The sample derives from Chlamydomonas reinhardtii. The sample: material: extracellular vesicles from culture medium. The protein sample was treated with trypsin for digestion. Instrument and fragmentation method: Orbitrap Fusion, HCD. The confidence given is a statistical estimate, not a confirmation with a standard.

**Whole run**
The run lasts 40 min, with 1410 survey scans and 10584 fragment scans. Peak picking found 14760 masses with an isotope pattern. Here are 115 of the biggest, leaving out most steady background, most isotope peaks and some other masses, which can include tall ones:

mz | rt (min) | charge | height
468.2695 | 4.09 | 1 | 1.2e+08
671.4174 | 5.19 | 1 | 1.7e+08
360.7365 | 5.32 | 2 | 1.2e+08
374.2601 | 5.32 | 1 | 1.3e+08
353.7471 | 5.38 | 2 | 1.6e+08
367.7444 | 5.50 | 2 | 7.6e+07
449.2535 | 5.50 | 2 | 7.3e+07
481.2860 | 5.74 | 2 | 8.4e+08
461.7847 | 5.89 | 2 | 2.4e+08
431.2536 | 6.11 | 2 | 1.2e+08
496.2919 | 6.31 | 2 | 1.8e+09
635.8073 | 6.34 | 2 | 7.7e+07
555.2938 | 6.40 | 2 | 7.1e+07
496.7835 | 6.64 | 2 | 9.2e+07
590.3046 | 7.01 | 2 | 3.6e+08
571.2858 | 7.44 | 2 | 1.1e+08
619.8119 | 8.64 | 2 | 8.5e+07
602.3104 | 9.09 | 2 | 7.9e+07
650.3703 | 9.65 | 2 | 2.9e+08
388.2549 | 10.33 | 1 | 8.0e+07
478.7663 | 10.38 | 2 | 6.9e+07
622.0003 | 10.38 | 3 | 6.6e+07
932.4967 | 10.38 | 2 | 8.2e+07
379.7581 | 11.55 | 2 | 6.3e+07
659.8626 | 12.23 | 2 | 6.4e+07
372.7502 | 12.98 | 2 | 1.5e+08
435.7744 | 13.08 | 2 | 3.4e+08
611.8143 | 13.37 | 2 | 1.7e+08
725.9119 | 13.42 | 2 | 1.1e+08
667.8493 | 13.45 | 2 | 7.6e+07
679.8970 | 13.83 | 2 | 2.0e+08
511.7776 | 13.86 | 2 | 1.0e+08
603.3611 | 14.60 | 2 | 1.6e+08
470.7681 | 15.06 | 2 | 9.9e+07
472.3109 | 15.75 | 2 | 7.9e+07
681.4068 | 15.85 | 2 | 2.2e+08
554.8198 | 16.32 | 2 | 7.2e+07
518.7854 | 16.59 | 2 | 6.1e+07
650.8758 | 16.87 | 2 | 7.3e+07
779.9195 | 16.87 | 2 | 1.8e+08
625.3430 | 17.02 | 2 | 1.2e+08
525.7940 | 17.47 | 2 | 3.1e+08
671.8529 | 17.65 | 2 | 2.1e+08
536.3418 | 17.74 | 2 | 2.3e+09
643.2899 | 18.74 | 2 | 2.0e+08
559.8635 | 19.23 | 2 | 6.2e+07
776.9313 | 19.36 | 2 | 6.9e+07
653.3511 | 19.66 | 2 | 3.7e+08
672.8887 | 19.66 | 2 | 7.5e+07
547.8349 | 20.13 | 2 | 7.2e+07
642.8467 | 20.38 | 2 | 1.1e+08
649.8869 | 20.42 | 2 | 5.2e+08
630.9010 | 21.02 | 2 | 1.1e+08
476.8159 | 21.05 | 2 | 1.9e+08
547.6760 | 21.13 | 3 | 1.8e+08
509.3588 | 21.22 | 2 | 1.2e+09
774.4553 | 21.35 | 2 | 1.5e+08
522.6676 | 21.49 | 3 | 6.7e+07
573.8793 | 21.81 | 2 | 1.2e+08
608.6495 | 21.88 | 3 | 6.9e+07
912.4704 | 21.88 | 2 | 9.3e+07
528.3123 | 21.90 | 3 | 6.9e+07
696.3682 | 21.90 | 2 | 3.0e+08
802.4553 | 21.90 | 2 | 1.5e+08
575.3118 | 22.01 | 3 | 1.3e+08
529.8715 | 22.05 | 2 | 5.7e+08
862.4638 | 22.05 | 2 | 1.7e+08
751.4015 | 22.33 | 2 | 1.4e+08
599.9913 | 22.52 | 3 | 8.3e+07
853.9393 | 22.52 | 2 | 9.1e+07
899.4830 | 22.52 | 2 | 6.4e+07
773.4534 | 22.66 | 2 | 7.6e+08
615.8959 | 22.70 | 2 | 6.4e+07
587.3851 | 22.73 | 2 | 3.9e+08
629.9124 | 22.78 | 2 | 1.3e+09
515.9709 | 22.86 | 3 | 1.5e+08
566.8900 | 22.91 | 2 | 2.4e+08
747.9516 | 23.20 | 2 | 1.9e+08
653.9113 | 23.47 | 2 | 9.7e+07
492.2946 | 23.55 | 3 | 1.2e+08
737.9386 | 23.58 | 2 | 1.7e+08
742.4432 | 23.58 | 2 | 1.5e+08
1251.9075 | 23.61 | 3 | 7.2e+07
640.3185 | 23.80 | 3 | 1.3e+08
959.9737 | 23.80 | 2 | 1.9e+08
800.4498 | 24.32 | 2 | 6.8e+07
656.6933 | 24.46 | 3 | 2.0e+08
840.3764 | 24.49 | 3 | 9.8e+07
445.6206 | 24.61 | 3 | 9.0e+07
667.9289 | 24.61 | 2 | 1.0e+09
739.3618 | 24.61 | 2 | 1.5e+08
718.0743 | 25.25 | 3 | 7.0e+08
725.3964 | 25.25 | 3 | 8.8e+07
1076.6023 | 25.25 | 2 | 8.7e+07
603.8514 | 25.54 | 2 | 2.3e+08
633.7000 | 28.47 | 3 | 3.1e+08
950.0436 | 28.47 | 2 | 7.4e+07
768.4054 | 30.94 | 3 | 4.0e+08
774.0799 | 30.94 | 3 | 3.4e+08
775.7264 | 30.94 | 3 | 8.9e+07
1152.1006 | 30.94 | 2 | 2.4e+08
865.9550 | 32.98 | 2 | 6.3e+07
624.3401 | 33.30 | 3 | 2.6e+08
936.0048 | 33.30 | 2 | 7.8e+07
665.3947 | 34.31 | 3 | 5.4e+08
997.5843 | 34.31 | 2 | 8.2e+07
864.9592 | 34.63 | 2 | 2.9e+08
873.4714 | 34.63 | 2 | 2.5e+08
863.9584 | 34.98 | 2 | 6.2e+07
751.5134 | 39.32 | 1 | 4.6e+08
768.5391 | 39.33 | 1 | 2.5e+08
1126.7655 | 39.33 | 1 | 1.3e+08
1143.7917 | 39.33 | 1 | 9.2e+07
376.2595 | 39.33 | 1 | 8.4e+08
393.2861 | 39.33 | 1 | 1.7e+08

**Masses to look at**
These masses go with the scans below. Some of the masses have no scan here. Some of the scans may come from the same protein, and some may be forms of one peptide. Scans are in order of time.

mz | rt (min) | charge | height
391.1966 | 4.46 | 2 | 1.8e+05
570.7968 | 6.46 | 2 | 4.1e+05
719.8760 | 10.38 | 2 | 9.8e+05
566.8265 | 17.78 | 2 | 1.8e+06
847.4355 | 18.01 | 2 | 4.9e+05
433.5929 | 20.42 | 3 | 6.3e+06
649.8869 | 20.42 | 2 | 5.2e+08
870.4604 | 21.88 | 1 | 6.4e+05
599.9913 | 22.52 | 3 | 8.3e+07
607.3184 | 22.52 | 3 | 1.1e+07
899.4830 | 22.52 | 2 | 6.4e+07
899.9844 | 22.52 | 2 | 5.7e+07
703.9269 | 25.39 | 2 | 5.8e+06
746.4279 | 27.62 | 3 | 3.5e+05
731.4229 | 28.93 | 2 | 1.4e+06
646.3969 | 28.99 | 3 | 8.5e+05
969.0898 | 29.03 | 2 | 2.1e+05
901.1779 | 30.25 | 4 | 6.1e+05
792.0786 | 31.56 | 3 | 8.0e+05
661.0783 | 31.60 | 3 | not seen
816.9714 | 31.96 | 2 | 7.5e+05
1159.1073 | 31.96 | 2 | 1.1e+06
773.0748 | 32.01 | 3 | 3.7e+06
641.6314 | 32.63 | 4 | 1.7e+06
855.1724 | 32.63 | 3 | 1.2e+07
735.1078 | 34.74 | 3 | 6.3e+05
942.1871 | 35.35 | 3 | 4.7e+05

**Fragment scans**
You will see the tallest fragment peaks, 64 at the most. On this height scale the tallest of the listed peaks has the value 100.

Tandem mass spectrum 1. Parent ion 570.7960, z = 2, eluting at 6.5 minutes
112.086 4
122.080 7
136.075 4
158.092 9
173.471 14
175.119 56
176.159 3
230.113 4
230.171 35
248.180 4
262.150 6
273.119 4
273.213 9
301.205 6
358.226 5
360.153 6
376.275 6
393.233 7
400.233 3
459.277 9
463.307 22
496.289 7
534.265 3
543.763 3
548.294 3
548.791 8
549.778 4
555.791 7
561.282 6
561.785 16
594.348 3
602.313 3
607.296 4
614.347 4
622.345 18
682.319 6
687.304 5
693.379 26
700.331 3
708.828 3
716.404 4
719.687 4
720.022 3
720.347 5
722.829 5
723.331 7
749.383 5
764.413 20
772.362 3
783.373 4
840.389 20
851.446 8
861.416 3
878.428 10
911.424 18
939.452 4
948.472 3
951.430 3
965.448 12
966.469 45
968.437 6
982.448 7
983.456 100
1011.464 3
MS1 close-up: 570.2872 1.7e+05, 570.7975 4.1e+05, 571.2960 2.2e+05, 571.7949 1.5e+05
Assigned peaks:
- 175.12: y1
- 682.32: y6
- 783.37: y7
- 840.39: y8
- 301.21: b1
- 358.23: b2
- 459.28: b3
- 622.35: b4
- 693.38: b5
- 764.41: b6
- 851.45: b7
- 966.47: b8
- 158.09: y1-NH3
- 273.12: y2-NH3
- 360.15: y3-NH3
- 948.47: b8-H2O
- 273.21: a1
- 594.35: a4
- 561.79: precursor-H2O++
- 230.11: int AAS
- 112.09: imm. R-NH3
- 136.08: imm. Y
- 230.17: tag ion
Candidate: [+229.1629]-AGTYAASDR
Confidence: 0.99
Other candidates: none close
Protein: Uncharacterized protein (CHLRE_18g750047v5, A0A2K3CNK7)

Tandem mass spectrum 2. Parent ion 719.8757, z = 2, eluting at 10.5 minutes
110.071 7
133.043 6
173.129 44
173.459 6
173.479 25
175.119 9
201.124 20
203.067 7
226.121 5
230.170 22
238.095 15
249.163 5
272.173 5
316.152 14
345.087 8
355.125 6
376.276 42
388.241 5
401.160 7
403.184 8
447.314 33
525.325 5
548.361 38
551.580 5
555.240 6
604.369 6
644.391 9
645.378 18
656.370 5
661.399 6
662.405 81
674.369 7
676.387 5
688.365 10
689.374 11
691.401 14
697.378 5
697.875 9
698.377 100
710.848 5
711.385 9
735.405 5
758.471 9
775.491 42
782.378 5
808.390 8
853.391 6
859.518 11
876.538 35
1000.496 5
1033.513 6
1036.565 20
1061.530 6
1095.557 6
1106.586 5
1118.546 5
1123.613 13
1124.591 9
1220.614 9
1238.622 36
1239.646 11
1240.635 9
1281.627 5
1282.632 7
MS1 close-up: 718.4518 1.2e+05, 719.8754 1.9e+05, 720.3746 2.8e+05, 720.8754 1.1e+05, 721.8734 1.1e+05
Assigned peaks:
- 376.28: y1
- 447.31: y2
- 548.36: y3
- 662.41: y4
- 775.49: y5
- 876.54: y6
- 1036.57: y7
- 1123.61: y8
- 1238.62: y9
- 201.12: b2
- 316.15: b3
- 403.18: b4
- 644.39: y4-H2O
- 645.38: y4-NH3
- 758.47: y5-NH3
- 859.52: y6-NH3
- 1106.59: y8-NH3
- 1220.61: y9-H2O
- 173.13: a2
- 203.07: int DS
- 133.04: imm. C(cam)
- 230.17: tag ion
Candidate: TVDSC[+57.0215]TLNTAK[+229.1629]
Confidence: 0.99
Other candidates: none close
Protein: Uncharacterized protein (CHLRE_18g750047v5, A0A2K3CNK7)

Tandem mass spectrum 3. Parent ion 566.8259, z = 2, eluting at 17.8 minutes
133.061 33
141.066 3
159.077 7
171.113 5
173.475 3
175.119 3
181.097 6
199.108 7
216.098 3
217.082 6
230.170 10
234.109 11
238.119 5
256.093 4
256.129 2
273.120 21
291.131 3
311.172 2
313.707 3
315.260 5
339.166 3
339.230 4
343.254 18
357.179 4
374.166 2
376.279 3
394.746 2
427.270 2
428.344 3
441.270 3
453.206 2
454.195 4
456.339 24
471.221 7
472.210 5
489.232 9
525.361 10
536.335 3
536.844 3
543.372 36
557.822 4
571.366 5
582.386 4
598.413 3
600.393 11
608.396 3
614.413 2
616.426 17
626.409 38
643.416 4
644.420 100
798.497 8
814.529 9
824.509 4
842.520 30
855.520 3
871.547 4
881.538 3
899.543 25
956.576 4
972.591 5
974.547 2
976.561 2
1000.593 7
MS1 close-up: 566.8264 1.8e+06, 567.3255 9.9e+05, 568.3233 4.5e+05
Assigned peaks:
- 133.06: y1
- 234.11: y2
- 291.13: y3
- 489.23: y5
- 343.25: b1
- 456.34: b2
- 543.37: b3
- 644.42: b4
- 842.52: b6
- 899.54: b7
- 1000.59: b8
- 216.10: y2-H2O
- 217.08: y2-NH3
- 273.12: y3-H2O
- 374.17: y4-H2O
- 471.22: y5-H2O
- 472.21: y5-NH3
- 525.36: b3-H2O
- 626.41: b4-H2O
- 824.51: b6-H2O
- 881.54: b7-H2O
- 315.26: a1
- 428.34: a2
- 616.43: a4
- 814.53: a6
- 871.55: a7
- 972.59: a8
- 557.82: precursor-H2O++
- 141.07: int TG-H2O
- 159.08: int TG
- 171.11: int TP-CO
- 181.10: int TP-H2O
- 199.11: int TP
- 238.12: int PTG-H2O
- 256.13: int PTG
- 357.18: int TPTG
- 230.17: tag ion
Candidate: [+229.1629]-LISTPTGTN
Confidence: 0.99
Other candidates: none close
Protein: Uncharacterized protein (CHLRE_18g750047v5, A0A2K3CNK7)

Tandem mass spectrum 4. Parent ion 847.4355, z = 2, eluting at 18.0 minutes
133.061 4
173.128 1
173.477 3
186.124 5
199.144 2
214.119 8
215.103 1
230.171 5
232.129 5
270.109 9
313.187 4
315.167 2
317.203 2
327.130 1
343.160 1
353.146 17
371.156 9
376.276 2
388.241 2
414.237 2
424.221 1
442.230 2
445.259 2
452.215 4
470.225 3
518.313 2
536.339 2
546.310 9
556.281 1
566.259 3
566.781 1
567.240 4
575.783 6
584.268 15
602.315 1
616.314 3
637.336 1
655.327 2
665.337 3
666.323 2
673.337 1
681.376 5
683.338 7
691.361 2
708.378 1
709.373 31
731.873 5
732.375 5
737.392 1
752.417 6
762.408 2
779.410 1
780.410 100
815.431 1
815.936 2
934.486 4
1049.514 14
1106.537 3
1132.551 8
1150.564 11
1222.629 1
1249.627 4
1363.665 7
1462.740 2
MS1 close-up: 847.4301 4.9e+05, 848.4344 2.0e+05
Assigned peaks:
- 133.06: y1
- 232.13: y2
- 317.20: b1
- 388.24: b2
- 445.26: b3
- 546.31: b4
- 709.37: b5
- 780.41: b6
- 934.49: b8
- 1049.51: b9
- 1150.56: b10
- 1249.63: b11
- 1363.67: b12
- 1462.74: b13
- 214.12: y2-H2O
- 215.10: y2-NH3
- 313.19: y3-H2O
- 691.36: b5-H2O
- 1132.55: b10-H2O
- 518.31: a4
- 681.38: a5
- 752.42: a6
- 199.14: int VV
- 270.11: int PGD
- 315.17: int TVN
- 371.16: int PGDT
- 414.24: int TVNV
- 470.23: int PGDTV
- 584.27: int PGDTVN
- 230.17: tag ion
Candidate: [+229.1629]-SAGTYAPGDTVNVVN
Confidence: 0.99
Other candidates: none close
Protein: Uncharacterized protein (CHLRE_18g750047v5, A0A2K3CNK7)

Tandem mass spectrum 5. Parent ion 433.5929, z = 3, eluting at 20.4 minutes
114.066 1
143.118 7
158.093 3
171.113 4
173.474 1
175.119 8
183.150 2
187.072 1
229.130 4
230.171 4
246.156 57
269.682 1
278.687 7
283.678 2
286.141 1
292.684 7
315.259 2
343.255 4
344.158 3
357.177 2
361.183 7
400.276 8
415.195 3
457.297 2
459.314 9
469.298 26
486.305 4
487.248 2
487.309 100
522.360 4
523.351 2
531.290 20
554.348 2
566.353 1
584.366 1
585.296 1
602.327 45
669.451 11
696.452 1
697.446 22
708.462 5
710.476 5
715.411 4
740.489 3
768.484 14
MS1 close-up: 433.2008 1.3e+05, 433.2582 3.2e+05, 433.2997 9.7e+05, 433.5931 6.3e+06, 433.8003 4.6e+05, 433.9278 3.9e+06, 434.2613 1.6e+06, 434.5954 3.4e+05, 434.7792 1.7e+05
Assigned peaks:
- 175.12: y1
- 246.16: y2
- 361.18: y3
- 531.29: y5
- 602.33: y6
- 715.41: y7
- 343.26: b1
- 400.28: b2
- 487.31: b3
- 584.37: b4
- 697.45: b5
- 768.48: b6
- 158.09: y1-NH3
- 229.13: y2-NH3
- 344.16: y3-NH3
- 415.20: y4-NH3
- 585.30: y6-NH3
- 469.30: b3-H2O
- 566.35: b4-H2O
- 315.26: a1
- 459.31: a3
- 669.45: a5
- 740.49: a6
- 143.12: int AV-CO
- 171.11: int AV
- 187.07: int AD
- 286.14: int VAD
- 357.18: int AVAD
- 230.17: tag ion
Candidate: [+229.1629]-LGSPIAVADAR
Confidence: 0.99
Other candidates: none close
Protein: Uncharacterized protein (CHLRE_18g750047v5, A0A2K3CNK7)

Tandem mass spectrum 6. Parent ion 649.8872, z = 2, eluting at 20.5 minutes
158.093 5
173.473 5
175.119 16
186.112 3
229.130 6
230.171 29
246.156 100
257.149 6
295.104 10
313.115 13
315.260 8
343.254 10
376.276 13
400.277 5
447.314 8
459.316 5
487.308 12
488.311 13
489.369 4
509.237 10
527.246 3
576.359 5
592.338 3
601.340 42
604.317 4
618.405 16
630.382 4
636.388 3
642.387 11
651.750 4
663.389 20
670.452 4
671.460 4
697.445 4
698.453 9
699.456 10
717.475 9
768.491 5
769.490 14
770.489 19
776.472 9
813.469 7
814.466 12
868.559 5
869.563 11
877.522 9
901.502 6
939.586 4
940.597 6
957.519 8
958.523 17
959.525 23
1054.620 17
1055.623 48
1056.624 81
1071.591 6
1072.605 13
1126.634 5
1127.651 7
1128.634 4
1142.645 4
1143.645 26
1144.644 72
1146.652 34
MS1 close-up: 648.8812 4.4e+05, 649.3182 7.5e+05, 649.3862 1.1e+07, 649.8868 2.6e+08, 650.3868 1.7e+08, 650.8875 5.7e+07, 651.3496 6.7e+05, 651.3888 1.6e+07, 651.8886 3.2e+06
The same neutral mass as scan 5, at another charge and at about the same time. Recurring here: scan 5's b1, b2, b3, b5, y1 and y2.
Assigned peaks:
- 175.12: y1
- 246.16: y2
- 343.25: b1
- 400.28: b2
- 487.31: b3
- 697.45: b5
- 158.09: y1-NH3
- 229.13: y2-NH3
- 315.26: a1
- 459.32: a3
- 230.17: tag ion
Candidate: [+229.1629]-LGSPIAVADAR
Confidence: 0.99
Other candidates: none close
Protein: Uncharacterized protein (CHLRE_18g750047v5, A0A2K3CNK7)

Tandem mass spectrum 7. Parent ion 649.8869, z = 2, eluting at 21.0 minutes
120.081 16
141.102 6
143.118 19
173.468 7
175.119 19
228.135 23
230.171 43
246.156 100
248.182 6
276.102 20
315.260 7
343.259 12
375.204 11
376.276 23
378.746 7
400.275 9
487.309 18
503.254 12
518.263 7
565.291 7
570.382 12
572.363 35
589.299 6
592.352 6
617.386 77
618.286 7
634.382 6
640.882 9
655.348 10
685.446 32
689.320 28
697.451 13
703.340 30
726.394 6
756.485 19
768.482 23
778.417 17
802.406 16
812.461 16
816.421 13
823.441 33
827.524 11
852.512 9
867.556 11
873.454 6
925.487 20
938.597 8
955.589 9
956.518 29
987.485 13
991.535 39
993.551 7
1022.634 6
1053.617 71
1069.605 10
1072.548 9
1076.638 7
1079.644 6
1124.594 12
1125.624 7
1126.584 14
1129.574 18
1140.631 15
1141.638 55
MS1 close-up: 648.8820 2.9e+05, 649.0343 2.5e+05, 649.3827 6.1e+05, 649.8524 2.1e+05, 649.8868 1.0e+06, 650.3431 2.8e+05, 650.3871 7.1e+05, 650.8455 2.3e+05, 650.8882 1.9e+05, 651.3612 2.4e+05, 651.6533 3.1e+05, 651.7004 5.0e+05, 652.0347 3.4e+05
Same precursor as scan 6 and at about the same time. The peaks in common include scan 6's b1, b2, b3, b5, y1 and y2.
Assigned peaks:
- 175.12: y1
- 246.16: y2
- 812.46: y8
- 956.52: y10
- 343.26: b1
- 400.28: b2
- 487.31: b3
- 697.45: b5
- 768.48: b6
- 867.56: b7
- 938.60: b8
- 1053.62: b9
- 315.26: a1
- 640.88: precursor-H2O++
- 230.17: tag ion
Candidate: [+229.1629]-LGSPIAVADAR
Confidence: 0.99
Other candidates: none close
Protein: Uncharacterized protein (CHLRE_18g750047v5, A0A2K3CNK7)

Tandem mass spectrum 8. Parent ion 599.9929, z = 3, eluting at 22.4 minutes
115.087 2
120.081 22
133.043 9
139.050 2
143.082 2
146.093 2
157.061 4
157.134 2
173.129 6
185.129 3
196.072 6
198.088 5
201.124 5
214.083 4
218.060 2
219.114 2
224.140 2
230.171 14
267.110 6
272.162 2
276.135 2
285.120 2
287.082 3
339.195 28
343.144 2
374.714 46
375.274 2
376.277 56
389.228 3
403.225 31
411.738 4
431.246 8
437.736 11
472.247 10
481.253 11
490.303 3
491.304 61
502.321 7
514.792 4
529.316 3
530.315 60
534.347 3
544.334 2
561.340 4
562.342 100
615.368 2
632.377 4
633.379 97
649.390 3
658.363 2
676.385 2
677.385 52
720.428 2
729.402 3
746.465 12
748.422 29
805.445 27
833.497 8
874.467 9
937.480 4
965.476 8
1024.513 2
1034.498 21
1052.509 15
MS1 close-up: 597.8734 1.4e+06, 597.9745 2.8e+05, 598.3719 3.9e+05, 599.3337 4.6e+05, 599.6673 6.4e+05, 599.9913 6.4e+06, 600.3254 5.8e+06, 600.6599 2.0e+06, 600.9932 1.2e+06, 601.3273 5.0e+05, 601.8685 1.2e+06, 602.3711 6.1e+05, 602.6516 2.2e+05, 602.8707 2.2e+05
Assigned peaks:
- 376.28: y1
- 491.30: y2
- 562.34: y3
- 633.38: y4
- 746.47: y5
- 833.50: y6
- 431.25: b2
- 530.32: b3
- 677.39: b4
- 748.42: b5
- 805.45: b6
- 965.48: b7
- 1052.51: b8
- 544.33: y3-H2O
- 615.37: y4-H2O
- 1034.50: b8-H2O
- 502.32: a3
- 649.39: a4
- 720.43: a5
- 937.48: a7
- 1024.51: a8
- 115.09: int AA-CO
- 143.08: int AA
- 157.13: int LA-CO
- 173.13: int SL-CO
- 185.13: int LA
- 201.12: int SL
- 218.06: int GC[+57.0215]
- 219.11: int FA
- 272.16: int SLA
- 276.14: int FAG
- 120.08: imm. F
- 133.04: imm. C(cam)
- 230.17: tag ion
Candidate: [+229.1629]-SNVFAGC[+57.0215]SLAADK[+229.1629]
Confidence: 0.99
Other candidates: none close
Protein: Uncharacterized protein (CHLRE_18g750047v5, A0A2K3CNK7)

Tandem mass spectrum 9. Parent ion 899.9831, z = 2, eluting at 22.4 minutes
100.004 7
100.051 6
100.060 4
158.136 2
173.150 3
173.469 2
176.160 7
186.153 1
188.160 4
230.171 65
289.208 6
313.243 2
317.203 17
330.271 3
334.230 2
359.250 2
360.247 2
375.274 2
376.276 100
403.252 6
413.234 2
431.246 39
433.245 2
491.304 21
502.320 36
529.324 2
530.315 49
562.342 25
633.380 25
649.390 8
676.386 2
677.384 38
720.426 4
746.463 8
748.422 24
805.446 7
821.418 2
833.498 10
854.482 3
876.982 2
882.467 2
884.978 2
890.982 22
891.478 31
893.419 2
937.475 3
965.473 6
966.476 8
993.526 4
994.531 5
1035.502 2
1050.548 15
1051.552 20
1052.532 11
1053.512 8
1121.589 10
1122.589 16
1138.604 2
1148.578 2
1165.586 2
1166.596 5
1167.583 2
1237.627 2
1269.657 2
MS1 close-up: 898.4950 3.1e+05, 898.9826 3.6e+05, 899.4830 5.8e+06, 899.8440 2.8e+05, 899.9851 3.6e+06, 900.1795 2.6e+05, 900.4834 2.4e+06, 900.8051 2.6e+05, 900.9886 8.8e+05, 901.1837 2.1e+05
Assigned peaks:
- 376.28: y1
- 491.30: y2
- 562.34: y3
- 633.38: y4
- 746.46: y5
- 833.50: y6
- 993.53: y7
- 1050.55: y8
- 1121.59: y9
- 317.20: b1
- 431.25: b2
- 530.32: b3
- 677.38: b4
- 748.42: b5
- 805.45: b6
- 965.47: b7
- 1165.59: b9
- 359.25: y1-NH3
- 413.23: b2-H2O
- 289.21: a1
- 403.25: a2
- 502.32: a3
- 649.39: a4
- 720.43: a5
- 937.48: a7
- 230.17: tag ion
- 966.48: b7 iso1
- 994.53: y7 iso1
- 1051.55: y8 iso1
- 1122.59: y9 iso1
- 1166.60: b9 iso1
Candidate: [+229.1629]-SNVFAGC[+57.0215]SLAADK[+229.1629] isolated at M+1
Confidence: 0.99
Other candidates: none close
Protein: Uncharacterized protein (CHLRE_18g750047v5, A0A2K3CNK7)

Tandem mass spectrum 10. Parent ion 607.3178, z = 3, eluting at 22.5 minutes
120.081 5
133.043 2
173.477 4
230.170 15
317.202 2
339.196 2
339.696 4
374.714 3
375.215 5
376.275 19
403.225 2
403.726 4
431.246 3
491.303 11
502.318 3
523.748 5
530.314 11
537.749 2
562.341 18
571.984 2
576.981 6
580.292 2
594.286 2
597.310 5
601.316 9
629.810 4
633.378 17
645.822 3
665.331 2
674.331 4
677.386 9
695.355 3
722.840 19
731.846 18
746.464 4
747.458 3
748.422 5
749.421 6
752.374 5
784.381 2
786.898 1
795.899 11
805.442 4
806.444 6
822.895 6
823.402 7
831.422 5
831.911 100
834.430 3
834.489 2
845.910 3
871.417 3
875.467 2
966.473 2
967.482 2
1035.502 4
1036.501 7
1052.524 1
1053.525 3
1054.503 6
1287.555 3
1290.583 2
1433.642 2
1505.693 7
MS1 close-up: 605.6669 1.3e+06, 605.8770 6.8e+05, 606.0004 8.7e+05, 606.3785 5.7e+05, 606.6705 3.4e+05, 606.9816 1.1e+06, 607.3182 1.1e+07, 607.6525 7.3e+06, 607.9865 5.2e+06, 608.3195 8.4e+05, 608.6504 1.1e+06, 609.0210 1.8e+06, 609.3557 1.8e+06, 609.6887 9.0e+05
Assigned peaks: no ion series assigned
Candidate: unknown

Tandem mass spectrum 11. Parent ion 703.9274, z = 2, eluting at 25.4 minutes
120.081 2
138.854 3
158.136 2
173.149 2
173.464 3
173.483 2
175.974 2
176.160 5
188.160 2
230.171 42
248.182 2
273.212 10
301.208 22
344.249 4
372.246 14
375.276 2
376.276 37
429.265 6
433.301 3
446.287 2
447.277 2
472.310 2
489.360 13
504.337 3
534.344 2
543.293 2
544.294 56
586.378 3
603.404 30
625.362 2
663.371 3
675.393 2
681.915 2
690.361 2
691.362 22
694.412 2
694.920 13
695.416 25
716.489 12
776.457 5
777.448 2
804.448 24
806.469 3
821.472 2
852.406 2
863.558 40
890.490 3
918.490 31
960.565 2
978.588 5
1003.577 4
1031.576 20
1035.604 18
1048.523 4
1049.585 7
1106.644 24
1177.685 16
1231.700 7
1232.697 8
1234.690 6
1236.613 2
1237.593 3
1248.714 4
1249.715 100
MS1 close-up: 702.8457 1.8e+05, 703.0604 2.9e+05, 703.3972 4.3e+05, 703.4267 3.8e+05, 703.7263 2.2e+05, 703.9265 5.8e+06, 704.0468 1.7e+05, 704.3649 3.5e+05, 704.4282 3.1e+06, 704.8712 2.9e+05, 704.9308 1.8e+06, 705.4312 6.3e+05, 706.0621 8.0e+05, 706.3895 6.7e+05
Assigned peaks:
- 376.28: y1
- 489.36: y2
- 603.40: y3
- 716.49: y4
- 863.56: y5
- 978.59: y6
- 1035.60: y7
- 1106.64: y8
- 301.21: b1
- 372.25: b2
- 429.27: b3
- 544.29: b4
- 691.36: b5
- 804.45: b6
- 918.49: b7
- 1031.58: b8
- 586.38: y3-NH3
- 273.21: a1
- 344.25: a2
- 663.37: a5
- 776.46: a6
- 890.49: a7
- 1003.58: a8
- 694.92: precursor-H2O++
- 695.42: precursor-NH3++
- 120.08: imm. F
- 230.17: tag ion
Candidate: [+229.1629]-AAGDFINIK[+229.1629]
Confidence: 0.99
Other candidates: none close
Protein: Uncharacterized protein (CHLRE_18g750047v5, A0A2K3CNK7)

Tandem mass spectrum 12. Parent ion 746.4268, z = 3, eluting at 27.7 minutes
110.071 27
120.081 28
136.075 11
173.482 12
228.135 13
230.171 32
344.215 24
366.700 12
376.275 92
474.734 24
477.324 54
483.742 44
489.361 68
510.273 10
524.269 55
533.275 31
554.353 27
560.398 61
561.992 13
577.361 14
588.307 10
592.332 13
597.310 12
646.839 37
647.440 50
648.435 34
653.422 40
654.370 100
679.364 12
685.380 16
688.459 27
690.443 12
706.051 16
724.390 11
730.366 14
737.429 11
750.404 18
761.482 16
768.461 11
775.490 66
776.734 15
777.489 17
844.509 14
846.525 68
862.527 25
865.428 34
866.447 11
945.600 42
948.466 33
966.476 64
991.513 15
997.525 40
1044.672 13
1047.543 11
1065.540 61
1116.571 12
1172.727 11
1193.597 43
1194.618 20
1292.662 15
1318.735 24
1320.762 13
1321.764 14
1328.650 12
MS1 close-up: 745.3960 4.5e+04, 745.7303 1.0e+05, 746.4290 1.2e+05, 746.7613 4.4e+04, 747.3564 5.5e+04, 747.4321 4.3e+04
Assigned peaks:
- 376.28: y1
- 489.36: y2
- 560.40: y3
- 688.46: y4
- 775.49: y5
- 846.53: y6
- 945.60: y7
- 1044.67: y8
- 1172.73: y9
- 592.33: b3
- 679.36: b4
- 750.40: b5
- 865.43: b6
- 966.48: b7
- 1065.54: b8
- 1193.60: b9
- 1292.66: b10
- 948.47: b7-H2O
- 1047.54: b8-H2O
- 228.14: int VQ
- 136.08: imm. Y
- 230.17: tag ion
Candidate: [+229.1629]-AYQSADTVQVVASQALK[+229.1629]
Confidence: 0.99
Other candidates: none close
Protein: Uncharacterized protein (CHLRE_18g750047v5, A0A2K3CNK7)

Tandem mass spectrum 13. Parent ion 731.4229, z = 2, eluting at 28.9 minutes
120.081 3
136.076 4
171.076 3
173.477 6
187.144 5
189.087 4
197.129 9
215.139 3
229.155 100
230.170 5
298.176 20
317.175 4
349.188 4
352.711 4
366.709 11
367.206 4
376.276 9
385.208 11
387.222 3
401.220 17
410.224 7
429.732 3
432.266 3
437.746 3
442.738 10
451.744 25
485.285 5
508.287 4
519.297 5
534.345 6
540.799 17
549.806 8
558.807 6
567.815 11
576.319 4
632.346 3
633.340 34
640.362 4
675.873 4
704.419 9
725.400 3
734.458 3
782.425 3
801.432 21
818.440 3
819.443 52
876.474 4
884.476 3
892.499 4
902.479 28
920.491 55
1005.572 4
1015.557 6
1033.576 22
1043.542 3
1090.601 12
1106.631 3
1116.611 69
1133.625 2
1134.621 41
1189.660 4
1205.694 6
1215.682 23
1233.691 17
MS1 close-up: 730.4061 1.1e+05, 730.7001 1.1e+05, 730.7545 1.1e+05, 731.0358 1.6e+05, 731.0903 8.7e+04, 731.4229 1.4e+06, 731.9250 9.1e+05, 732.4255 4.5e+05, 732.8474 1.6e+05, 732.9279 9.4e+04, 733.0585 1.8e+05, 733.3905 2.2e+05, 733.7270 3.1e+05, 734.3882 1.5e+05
Assigned peaks:
- 229.16: y2
- 432.27: b2
- 519.30: b3
- 576.32: b4
- 633.34: b5
- 819.44: b7
- 920.49: b8
- 1033.58: b9
- 1134.62: b10
- 1233.69: b11
- 801.43: b7-H2O
- 902.48: b8-H2O
- 1015.56: b9-H2O
- 1116.61: b10-H2O
- 1215.68: b11-H2O
- 892.50: a8
- 1005.57: a9
- 1106.63: a10
- 1205.69: a11
- 171.08: int TS-H2O
- 187.14: int TI-CO
- 189.09: int TS
- 197.13: int VP
- 215.14: int TI
- 298.18: int TVP
- 230.17: tag ion
Candidate: [+229.1629]-TTSGGVSTITVPL
Confidence: 0.99
Other candidates: none close
Protein: Uncharacterized protein (CHLRE_18g750047v5, A0A2K3CNK7)

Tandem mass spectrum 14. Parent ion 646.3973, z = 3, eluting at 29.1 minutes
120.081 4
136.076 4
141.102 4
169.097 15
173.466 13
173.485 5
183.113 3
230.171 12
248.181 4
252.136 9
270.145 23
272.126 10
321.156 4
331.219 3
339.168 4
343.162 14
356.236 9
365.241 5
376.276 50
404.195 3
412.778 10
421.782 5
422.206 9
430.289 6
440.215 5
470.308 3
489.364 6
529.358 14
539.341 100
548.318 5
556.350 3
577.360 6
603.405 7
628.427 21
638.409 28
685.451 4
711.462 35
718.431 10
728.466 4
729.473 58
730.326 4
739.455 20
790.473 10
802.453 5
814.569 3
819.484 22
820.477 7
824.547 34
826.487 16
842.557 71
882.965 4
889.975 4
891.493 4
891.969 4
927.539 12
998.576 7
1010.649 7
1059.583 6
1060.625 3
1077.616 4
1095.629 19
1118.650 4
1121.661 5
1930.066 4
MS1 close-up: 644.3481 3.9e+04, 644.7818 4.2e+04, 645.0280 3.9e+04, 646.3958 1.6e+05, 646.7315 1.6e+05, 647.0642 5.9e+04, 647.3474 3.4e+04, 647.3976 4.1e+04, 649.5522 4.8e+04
Assigned peaks:
- 376.28: y1
- 539.34: y2
- 638.41: y3
- 739.46: y4
- 826.49: y5
- 927.54: y6
- 998.58: y7
- 1095.63: y8
- 548.32: y8++
- 331.22: b1
- 430.29: b2
- 529.36: b3
- 628.43: b4
- 729.47: b5
- 842.56: b6
- 1010.65: b8
- 1077.62: y8-H2O
- 711.46: b5-H2O
- 824.55: b6-H2O
- 141.10: int PA-CO
- 169.10: int PA
- 252.14: int PAT-H2O
- 270.15: int PAT
- 136.08: imm. Y
- 230.17: tag ion
Candidate: [+229.1629]-TVVVTLPATSTVYK[+229.1629]
Confidence: 0.99
Other candidates: none close
Protein: Uncharacterized protein (CHLRE_18g750047v5, A0A2K3CNK7)

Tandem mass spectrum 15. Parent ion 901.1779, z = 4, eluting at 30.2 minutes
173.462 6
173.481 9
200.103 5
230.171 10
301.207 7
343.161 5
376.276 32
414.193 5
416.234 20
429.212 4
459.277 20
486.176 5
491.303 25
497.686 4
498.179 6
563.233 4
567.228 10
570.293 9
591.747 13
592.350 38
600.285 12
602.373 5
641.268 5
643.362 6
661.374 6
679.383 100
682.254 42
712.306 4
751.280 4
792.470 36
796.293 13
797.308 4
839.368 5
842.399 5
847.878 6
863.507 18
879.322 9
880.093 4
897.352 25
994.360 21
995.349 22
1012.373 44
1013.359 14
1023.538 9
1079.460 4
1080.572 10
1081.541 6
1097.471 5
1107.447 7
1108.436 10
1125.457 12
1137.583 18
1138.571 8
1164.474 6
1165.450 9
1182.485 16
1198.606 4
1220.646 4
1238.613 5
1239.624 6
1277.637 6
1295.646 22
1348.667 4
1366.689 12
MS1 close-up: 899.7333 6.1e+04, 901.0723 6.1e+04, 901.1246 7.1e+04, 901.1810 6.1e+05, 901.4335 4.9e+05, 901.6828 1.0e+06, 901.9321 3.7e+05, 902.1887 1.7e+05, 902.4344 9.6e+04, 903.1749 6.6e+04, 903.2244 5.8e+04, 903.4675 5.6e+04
Assigned peaks:
- 376.28: y1
- 491.30: y2
- 592.35: y3
- 679.38: y4
- 792.47: y5
- 863.51: y6
- 1023.54: y7
- 1080.57: y8
- 1137.58: y9
- 1238.61: y10
- 1295.65: y11
- 1366.69: y12
- 301.21: b1
- 416.23: b2
- 567.23: b3
- 682.25: b4
- 796.29: b5
- 897.35: b6
- 1012.37: b7
- 1125.46: b8
- 1182.49: b9
- 661.37: y4-H2O
- 1277.64: y11-H2O
- 1348.67: y12-H2O
- 879.32: b6-H2O
- 994.36: b7-H2O
- 995.35: b7-NH3
- 1107.45: b8-H2O
- 1108.44: b8-NH3
- 1164.47: b9-H2O
- 1165.45: b9-NH3
- 200.10: int AQ
- 343.16: int LDN
- 230.17: tag ion
- 1239.62: y10 iso1
Candidate: [+229.1629]-ADC[+47.9847]DNTDIGVLDNAGTAQALAGTGGC[+57.0215]ALSTDK[+229.1629]
Confidence: 0.90
Other candidates: none close
Protein: Uncharacterized protein (CHLRE_18g750047v5, A0A2K3CNK7)

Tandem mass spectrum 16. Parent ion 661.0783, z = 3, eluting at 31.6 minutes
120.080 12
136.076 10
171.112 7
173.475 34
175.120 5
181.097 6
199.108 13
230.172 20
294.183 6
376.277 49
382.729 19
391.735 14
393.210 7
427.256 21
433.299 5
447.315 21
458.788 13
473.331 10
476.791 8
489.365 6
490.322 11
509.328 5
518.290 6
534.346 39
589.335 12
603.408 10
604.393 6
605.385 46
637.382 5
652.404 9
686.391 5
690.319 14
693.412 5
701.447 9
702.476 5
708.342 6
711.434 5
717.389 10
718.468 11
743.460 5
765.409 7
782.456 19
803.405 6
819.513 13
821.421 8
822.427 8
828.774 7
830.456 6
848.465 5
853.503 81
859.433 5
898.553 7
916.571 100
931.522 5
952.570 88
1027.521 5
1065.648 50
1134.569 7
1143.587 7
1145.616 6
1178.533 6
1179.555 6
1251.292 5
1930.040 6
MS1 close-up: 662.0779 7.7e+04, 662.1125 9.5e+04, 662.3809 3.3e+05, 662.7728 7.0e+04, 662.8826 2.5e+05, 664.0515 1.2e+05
Assigned peaks:
- 376.28: y1
- 447.32: y2
- 534.35: y3
- 605.39: y4
- 718.47: y5
- 819.51: y6
- 916.57: y7
- 458.79: y7++
- 711.43: b5
- 782.46: b6
- 853.50: b7
- 952.57: b8
- 1065.65: b9
- 701.45: y5-NH3
- 898.55: y7-H2O
- 693.41: b5-H2O
- 171.11: int AV
- 181.10: int PT-H2O
- 199.11: int PT
- 230.17: tag ion
Candidate: [+229.1629]-PLPSSAAVIPTIASAK[+229.1629]
Confidence: 0.99
Other candidates: none close
Protein: Uncharacterized protein (CHLRE_18g750047v5, A0A2K3CNK7)

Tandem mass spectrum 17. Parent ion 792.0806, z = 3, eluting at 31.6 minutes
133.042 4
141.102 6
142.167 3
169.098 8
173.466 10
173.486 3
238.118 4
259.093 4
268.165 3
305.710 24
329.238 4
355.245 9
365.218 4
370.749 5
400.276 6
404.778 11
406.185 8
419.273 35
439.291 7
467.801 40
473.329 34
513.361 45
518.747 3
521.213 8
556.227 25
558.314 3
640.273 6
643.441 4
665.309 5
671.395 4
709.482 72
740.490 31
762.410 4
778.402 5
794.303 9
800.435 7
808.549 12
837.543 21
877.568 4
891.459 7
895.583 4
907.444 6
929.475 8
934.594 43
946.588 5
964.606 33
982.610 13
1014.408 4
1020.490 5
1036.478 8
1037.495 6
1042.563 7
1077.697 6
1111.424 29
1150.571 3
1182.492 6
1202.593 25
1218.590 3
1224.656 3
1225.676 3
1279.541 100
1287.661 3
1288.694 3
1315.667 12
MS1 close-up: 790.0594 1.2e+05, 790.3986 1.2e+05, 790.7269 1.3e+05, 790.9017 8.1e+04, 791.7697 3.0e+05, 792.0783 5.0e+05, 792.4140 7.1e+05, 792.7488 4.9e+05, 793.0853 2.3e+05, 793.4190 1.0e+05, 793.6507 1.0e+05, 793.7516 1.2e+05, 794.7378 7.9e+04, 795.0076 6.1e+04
Assigned peaks:
- 406.19: y3
- 521.21: y4
- 556.23: y9++
- 1182.49: y10
- 1279.54: y11
- 640.27: y11++
- 329.24: b1
- 400.28: b2
- 513.36: b3
- 709.48: b5
- 808.55: b6
- 895.58: b7
- 982.61: b8
- 877.57: b7-H2O
- 964.61: b8-H2O
- 1077.70: b9-H2O
- 141.10: int PA-CO
- 169.10: int PA
- 133.04: imm. C(cam)
Candidate: [+229.1629]-VALPVVSSIPAPYSAD[+57.0215]DC[+57.0215]AR
Confidence: 0.55
Other candidates: none close
Protein: Uncharacterized protein (CHLRE_18g750047v5, A0A2K3CNK7), if the peptide is right

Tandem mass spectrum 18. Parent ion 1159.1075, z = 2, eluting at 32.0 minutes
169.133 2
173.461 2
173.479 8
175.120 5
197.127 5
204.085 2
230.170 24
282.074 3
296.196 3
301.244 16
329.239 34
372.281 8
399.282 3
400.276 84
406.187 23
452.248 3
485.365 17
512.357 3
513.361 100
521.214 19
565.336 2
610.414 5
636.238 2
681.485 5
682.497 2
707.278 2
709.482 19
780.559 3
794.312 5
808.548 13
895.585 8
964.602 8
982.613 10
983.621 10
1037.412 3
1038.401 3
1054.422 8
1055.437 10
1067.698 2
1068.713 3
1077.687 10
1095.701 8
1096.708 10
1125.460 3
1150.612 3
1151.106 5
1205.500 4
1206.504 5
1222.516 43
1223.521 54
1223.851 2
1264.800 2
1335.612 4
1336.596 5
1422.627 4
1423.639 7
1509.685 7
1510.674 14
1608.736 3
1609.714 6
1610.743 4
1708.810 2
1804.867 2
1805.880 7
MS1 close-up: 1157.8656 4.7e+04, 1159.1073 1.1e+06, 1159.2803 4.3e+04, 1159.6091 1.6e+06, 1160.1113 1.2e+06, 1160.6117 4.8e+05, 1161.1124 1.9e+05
Assigned peaks:
- 175.12: y1
- 406.19: y3
- 521.21: y4
- 636.24: y5
- 707.28: y6
- 794.31: y7
- 1054.42: y9
- 1125.46: y10
- 1222.52: y11
- 1335.61: y12
- 1422.63: y13
- 1608.74: y15
- 1804.87: y17
- 329.24: b1
- 400.28: b2
- 513.36: b3
- 610.41: b4
- 709.48: b5
- 808.55: b6
- 895.59: b7
- 982.61: b8
- 1095.70: b9
- 1037.41: y9-NH3
- 1205.50: y11-NH3
- 964.60: b8-H2O
- 1077.69: b9-H2O
- 301.24: a1
- 372.28: a2
- 485.37: a3
- 681.49: a5
- 780.56: a6
- 1067.70: a9
- 169.13: int PV-CO
- 197.13: int PV
- 296.20: int PVV
- 230.17: tag ion
- 983.62: b8 iso1
- 1096.71: b9 iso1
- 1206.50: y11-NH3 iso1
- 1223.52: y11 iso1
Candidate: [+229.1629]-VALPVVSSIPAPYSADDC[+57.0215]AR
Confidence: 0.99
Other candidates: none close
Protein: Uncharacterized protein (CHLRE_18g750047v5, A0A2K3CNK7)

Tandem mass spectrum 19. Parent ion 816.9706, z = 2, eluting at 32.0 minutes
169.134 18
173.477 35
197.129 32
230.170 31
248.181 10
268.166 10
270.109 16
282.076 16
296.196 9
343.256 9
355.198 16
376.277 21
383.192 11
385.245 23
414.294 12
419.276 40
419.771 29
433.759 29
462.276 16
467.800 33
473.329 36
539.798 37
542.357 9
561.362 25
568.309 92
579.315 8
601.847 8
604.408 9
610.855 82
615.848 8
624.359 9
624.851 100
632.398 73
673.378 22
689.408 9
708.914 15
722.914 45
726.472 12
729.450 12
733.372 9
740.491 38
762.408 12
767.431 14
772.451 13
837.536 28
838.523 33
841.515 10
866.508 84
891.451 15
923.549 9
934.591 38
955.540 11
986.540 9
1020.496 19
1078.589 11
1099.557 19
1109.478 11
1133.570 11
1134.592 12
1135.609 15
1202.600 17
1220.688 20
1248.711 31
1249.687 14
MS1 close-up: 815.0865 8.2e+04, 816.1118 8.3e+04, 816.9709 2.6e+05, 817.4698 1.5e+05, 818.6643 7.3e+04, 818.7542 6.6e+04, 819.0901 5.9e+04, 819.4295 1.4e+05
Assigned peaks:
- 385.25: y4
- 767.43: y8
- 343.26: b1
- 414.29: b2
- 561.36: b3
- 632.40: b4
- 729.45: b5
- 866.51: b6
- 1078.59: b8
- 539.80: b8++
- 1135.61: b9
- 568.31: b9++
- 1248.71: b10
- 624.85: b10++
- 673.38: b11++
- 722.91: b12++
- 772.45: b13++
- 615.85: b10-H2O++
- 169.13: int PV-CO
- 197.13: int PV
- 268.17: int GLP
- 270.11: int PDG
- 296.20: int PVV
- 383.19: int PDGL
- 579.32: int PDGLPV
- 230.17: tag ion
Candidate: [+229.1629]-LAFAPHPDGLPVVA
Confidence: 0.99
Other candidates: none close
Protein: Uncharacterized protein (CHLRE_18g750047v5, A0A2K3CNK7)

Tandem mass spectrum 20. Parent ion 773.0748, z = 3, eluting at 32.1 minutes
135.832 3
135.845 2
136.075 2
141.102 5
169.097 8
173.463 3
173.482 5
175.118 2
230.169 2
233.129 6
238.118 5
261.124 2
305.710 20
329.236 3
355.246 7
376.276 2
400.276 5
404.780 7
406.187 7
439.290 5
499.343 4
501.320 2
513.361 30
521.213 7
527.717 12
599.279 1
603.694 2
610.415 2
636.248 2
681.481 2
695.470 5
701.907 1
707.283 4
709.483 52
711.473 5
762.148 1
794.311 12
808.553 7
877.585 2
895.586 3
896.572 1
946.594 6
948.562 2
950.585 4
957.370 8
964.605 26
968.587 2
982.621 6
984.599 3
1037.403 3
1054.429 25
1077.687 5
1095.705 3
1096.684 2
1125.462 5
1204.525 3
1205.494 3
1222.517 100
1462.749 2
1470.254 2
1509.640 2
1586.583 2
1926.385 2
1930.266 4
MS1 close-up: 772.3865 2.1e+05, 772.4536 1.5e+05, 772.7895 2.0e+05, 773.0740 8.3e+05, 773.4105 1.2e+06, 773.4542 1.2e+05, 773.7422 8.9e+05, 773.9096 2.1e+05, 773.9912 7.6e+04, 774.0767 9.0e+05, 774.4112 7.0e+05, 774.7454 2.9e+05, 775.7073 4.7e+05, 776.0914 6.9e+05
The same neutral mass as scan 18, in a different charge state and at about the same time. Recurring here: scan 18's y3, y4, y5, y6, y7, y9, y10 and y11.
Assigned peaks:
- 175.12: y1
- 406.19: y3
- 521.21: y4
- 636.25: y5
- 707.28: y6
- 794.31: y7
- 957.37: y8
- 1054.43: y9
- 527.72: y9++
- 1125.46: y10
- 1222.52: y11
- 1509.64: y14
- 329.24: b1
- 400.28: b2
- 513.36: b3
- 610.42: b4
- 709.48: b5
- 808.55: b6
- 895.59: b7
- 982.62: b8
- 1095.71: b9
- 1037.40: y9-NH3
- 1204.53: y11-H2O
- 1205.49: y11-NH3
- 877.59: b7-H2O
- 964.61: b8-H2O
- 1077.69: b9-H2O
- 141.10: int PA-CO
- 169.10: int PA
- 233.13: int PY-CO
- 261.12: int PY
- 136.08: imm. Y
- 230.17: tag ion
Candidate: [+229.1629]-VALPVVSSIPAPYSADDC[+57.0215]AR
Confidence: 0.99
Other candidates: none close
Protein: Uncharacterized protein (CHLRE_18g750047v5, A0A2K3CNK7)

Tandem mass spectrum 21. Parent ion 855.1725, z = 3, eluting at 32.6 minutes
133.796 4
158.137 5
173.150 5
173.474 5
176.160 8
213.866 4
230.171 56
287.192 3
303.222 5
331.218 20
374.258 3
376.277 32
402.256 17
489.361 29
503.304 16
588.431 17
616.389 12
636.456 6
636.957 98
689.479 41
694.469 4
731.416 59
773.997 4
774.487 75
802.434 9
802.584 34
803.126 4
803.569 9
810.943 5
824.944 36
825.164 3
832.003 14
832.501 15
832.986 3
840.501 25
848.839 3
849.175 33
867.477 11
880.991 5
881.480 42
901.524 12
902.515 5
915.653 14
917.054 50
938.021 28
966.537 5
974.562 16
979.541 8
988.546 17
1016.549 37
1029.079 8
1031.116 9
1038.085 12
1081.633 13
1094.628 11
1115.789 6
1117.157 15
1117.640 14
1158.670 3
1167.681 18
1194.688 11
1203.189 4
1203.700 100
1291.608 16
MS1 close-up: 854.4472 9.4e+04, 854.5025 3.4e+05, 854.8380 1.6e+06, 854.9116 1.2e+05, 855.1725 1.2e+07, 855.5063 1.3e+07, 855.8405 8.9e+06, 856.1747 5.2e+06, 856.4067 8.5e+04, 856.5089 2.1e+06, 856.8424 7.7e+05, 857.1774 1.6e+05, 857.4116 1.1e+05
Assigned peaks:
- 376.28: y1
- 489.36: y2
- 588.43: y3
- 689.48: y4
- 915.65: y6
- 636.96: y7++
- 694.47: y8++
- 774.49: y9++
- 832.00: y10++
- 917.05: y12++
- 974.56: y13++
- 1031.12: y14++
- 1081.63: y15++
- 1117.16: y16++
- 331.22: b1
- 402.26: b2
- 503.30: b3
- 616.39: b4
- 731.42: b5
- 901.52: b7
- 1016.55: b8
- 1291.61: b10
- 824.94: b11++
- 881.48: b12++
- 938.02: b13++
- 988.55: b14++
- 1038.09: b15++
- 1094.63: b16++
- 979.54: b14-H2O++
- 1029.08: b15-H2O++
- 303.22: a1
- 374.26: a2
- 849.18: precursor-H2O+++
- 230.17: tag ion
- 832.50: y10++ iso1
Candidate: [+229.1629]-TATLDAVDC[+57.0215]DK[+229.1629]IITVLK[+229.1629]
Confidence: 0.99
Other candidates: none close
Protein: Uncharacterized protein (CHLRE_18g750047v5, A0A2K3CNK7)

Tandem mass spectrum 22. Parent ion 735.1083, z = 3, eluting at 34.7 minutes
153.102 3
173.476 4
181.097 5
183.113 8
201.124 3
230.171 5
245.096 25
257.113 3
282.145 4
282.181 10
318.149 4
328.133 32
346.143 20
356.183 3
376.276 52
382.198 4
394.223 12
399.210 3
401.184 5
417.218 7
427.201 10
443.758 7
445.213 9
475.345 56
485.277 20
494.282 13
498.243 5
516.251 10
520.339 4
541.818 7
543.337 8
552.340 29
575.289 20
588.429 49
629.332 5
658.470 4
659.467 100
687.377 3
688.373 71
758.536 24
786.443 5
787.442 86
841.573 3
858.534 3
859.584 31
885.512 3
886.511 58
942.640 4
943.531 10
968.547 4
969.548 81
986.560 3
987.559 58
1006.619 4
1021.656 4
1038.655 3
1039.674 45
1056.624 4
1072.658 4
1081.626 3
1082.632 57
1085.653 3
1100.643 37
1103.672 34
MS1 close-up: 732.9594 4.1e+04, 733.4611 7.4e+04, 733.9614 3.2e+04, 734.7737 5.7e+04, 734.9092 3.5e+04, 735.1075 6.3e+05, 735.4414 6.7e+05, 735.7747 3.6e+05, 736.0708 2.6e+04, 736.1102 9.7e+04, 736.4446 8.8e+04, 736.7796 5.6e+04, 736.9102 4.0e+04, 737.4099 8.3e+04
Assigned peaks:
- 376.28: y1
- 475.35: y2
- 588.43: y3
- 659.47: y4
- 758.54: y5
- 859.58: y6
- 1006.62: y7
- 1103.67: y8
- 552.34: y8++
- 575.29: b3
- 688.37: b4
- 787.44: b5
- 886.51: b6
- 987.56: b7
- 1100.64: b8
- 841.57: y6-H2O
- 1039.67: y8-CH4SO
- 1085.65: y8-H2O
- 520.34: y8-CH4SO++
- 543.34: y8-H2O++
- 969.55: b7-H2O
- 1082.63: b8-H2O
- 183.11: int VT-H2O
- 201.12: int VT
- 245.10: int PM[+15.9949]
- 328.13: int PM[+15.9949]T-H2O
- 346.14: int PM[+15.9949]T
- 445.21: int PM[+15.9949]TV
- 516.25: int PM[+15.9949]TVA
- 629.33: int PM[+15.9949]TVAL
- 230.17: tag ion
Candidate: [+229.1629]-DTEIVVTLPM[+15.9949]TVALVK[+229.1629]
Confidence: 0.99
Other candidates: none close
Protein: Uncharacterized protein (CHLRE_18g750047v5, A0A2K3CNK7)

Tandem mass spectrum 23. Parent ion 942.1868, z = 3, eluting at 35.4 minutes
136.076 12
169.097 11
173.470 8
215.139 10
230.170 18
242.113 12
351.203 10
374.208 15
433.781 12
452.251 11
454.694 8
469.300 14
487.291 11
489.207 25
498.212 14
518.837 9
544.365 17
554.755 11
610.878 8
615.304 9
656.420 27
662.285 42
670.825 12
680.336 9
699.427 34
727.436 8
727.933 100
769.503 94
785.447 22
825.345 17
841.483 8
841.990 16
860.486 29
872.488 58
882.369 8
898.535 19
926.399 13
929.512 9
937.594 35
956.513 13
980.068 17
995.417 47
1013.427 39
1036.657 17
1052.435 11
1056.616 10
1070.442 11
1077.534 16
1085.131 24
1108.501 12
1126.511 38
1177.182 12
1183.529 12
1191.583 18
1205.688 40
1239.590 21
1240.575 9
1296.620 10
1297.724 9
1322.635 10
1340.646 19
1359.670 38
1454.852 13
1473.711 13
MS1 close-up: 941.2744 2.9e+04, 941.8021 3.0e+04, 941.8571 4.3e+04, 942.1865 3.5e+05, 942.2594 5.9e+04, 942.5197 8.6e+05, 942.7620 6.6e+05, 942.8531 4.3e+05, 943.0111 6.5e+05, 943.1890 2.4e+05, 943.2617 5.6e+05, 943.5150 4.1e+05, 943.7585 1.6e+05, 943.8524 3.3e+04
Assigned peaks:
- 860.49: y8
- 1077.53: y10
- 1191.58: y11
- 1359.67: y13
- 680.34: y13++
- 1473.71: y14
- 656.42: b4
- 769.50: b5
- 937.59: b7
- 1036.66: b8
- 230.17: tag ion
Candidate: [+229.1629]-LELALPAVTTINPANGC[+57.0215]PSSLTLSR
Confidence: 0.90
Other candidates: none close
Protein: Uncharacterized protein (CHLRE_18g750047v5, A0A2K3CNK7)

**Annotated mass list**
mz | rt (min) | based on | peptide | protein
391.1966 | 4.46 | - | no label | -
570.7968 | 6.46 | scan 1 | [+229.1629]-AGTYAASDR | Uncharacterized protein (A0A2K3CNK7)
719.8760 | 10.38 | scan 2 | TVDSC[+57.0215]TLNTAK[+229.1629] | Uncharacterized protein (A0A2K3CNK7)
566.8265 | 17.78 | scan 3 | [+229.1629]-LISTPTGTN | Uncharacterized protein (A0A2K3CNK7)
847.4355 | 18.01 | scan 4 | [+229.1629]-SAGTYAPGDTVNVVN | Uncharacterized protein (A0A2K3CNK7)
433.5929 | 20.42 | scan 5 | [+229.1629]-LGSPIAVADAR | Uncharacterized protein (A0A2K3CNK7)
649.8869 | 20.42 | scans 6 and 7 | [+229.1629]-LGSPIAVADAR | Uncharacterized protein (A0A2K3CNK7)
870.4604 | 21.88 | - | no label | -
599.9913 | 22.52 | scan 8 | [+229.1629]-SNVFAGC[+57.0215]SLAADK[+229.1629] | Uncharacterized protein (A0A2K3CNK7)
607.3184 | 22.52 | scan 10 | no label | -
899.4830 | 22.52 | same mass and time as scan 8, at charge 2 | [+229.1629]-SNVFAGC[+57.0215]SLAADK[+229.1629] | Uncharacterized protein (A0A2K3CNK7)
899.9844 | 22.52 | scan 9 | [+229.1629]-SNVFAGC[+57.0215]SLAADK[+229.1629] isolated at M+1 | Uncharacterized protein (A0A2K3CNK7)
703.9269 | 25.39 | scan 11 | [+229.1629]-AAGDFINIK[+229.1629] | Uncharacterized protein (A0A2K3CNK7)
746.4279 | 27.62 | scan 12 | [+229.1629]-AYQSADTVQVVASQALK[+229.1629] | Uncharacterized protein (A0A2K3CNK7)
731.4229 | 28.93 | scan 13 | [+229.1629]-TTSGGVSTITVPL | Uncharacterized protein (A0A2K3CNK7)
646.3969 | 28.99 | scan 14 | [+229.1629]-TVVVTLPATSTVYK[+229.1629] | Uncharacterized protein (A0A2K3CNK7)
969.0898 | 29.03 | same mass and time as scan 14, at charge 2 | [+229.1629]-TVVVTLPATSTVYK[+229.1629] | Uncharacterized protein (A0A2K3CNK7)
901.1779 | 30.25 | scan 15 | [+229.1629]-ADC[+47.9847]DNTDIGVLDNAGTAQALAGTGGC[+57.0215]ALSTDK[+229.1629] | Uncharacterized protein (A0A2K3CNK7)
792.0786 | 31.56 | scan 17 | [+229.1629]-VALPVVSSIPAPYSAD[+57.0215]DC[+57.0215]AR (uncertain) | Uncharacterized protein (A0A2K3CNK7), if the peptide is right
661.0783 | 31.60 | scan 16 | [+229.1629]-PLPSSAAVIPTIASAK[+229.1629] | Uncharacterized protein (A0A2K3CNK7)
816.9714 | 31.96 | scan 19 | [+229.1629]-LAFAPHPDGLPVVA | Uncharacterized protein (A0A2K3CNK7)
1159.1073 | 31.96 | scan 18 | [+229.1629]-VALPVVSSIPAPYSADDC[+57.0215]AR | Uncharacterized protein (A0A2K3CNK7)
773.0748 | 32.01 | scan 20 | [+229.1629]-VALPVVSSIPAPYSADDC[+57.0215]AR | Uncharacterized protein (A0A2K3CNK7)
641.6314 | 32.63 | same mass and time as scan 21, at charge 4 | [+229.1629]-TATLDAVDC[+57.0215]DK[+229.1629]IITVLK[+229.1629] | Uncharacterized protein (A0A2K3CNK7)
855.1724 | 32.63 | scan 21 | [+229.1629]-TATLDAVDC[+57.0215]DK[+229.1629]IITVLK[+229.1629] | Uncharacterized protein (A0A2K3CNK7)
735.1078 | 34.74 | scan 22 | [+229.1629]-DTEIVVTLPM[+15.9949]TVALVK[+229.1629] | Uncharacterized protein (A0A2K3CNK7)
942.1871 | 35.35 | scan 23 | [+229.1629]-LELALPAVTTINPANGC[+57.0215]PSSLTLSR | Uncharacterized protein (A0A2K3CNK7)

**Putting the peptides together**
- Scans 1, 2, 3, 4, 5, 6, 7, 8, 9, 11, 12, 13, 14, 15, 16, 18, 19, 20, 21, 22 and 23: 17 peptides of Uncharacterized protein (CHLRE_18g750047v5, A0A2K3CNK7). These scans cover residues 200-214, 462-481, 864-874, 1021-1031, 1140-1148, 1171-1186, 1645-1660, 1802-1814, 2011-2019, 2076-2089, 2436-2448, 2469-2477, 2494-2507, 2538-2569, 2648-2672, 2693-2709 and 2760-2776 of its 4534 residues. Scan 17 may belong here too.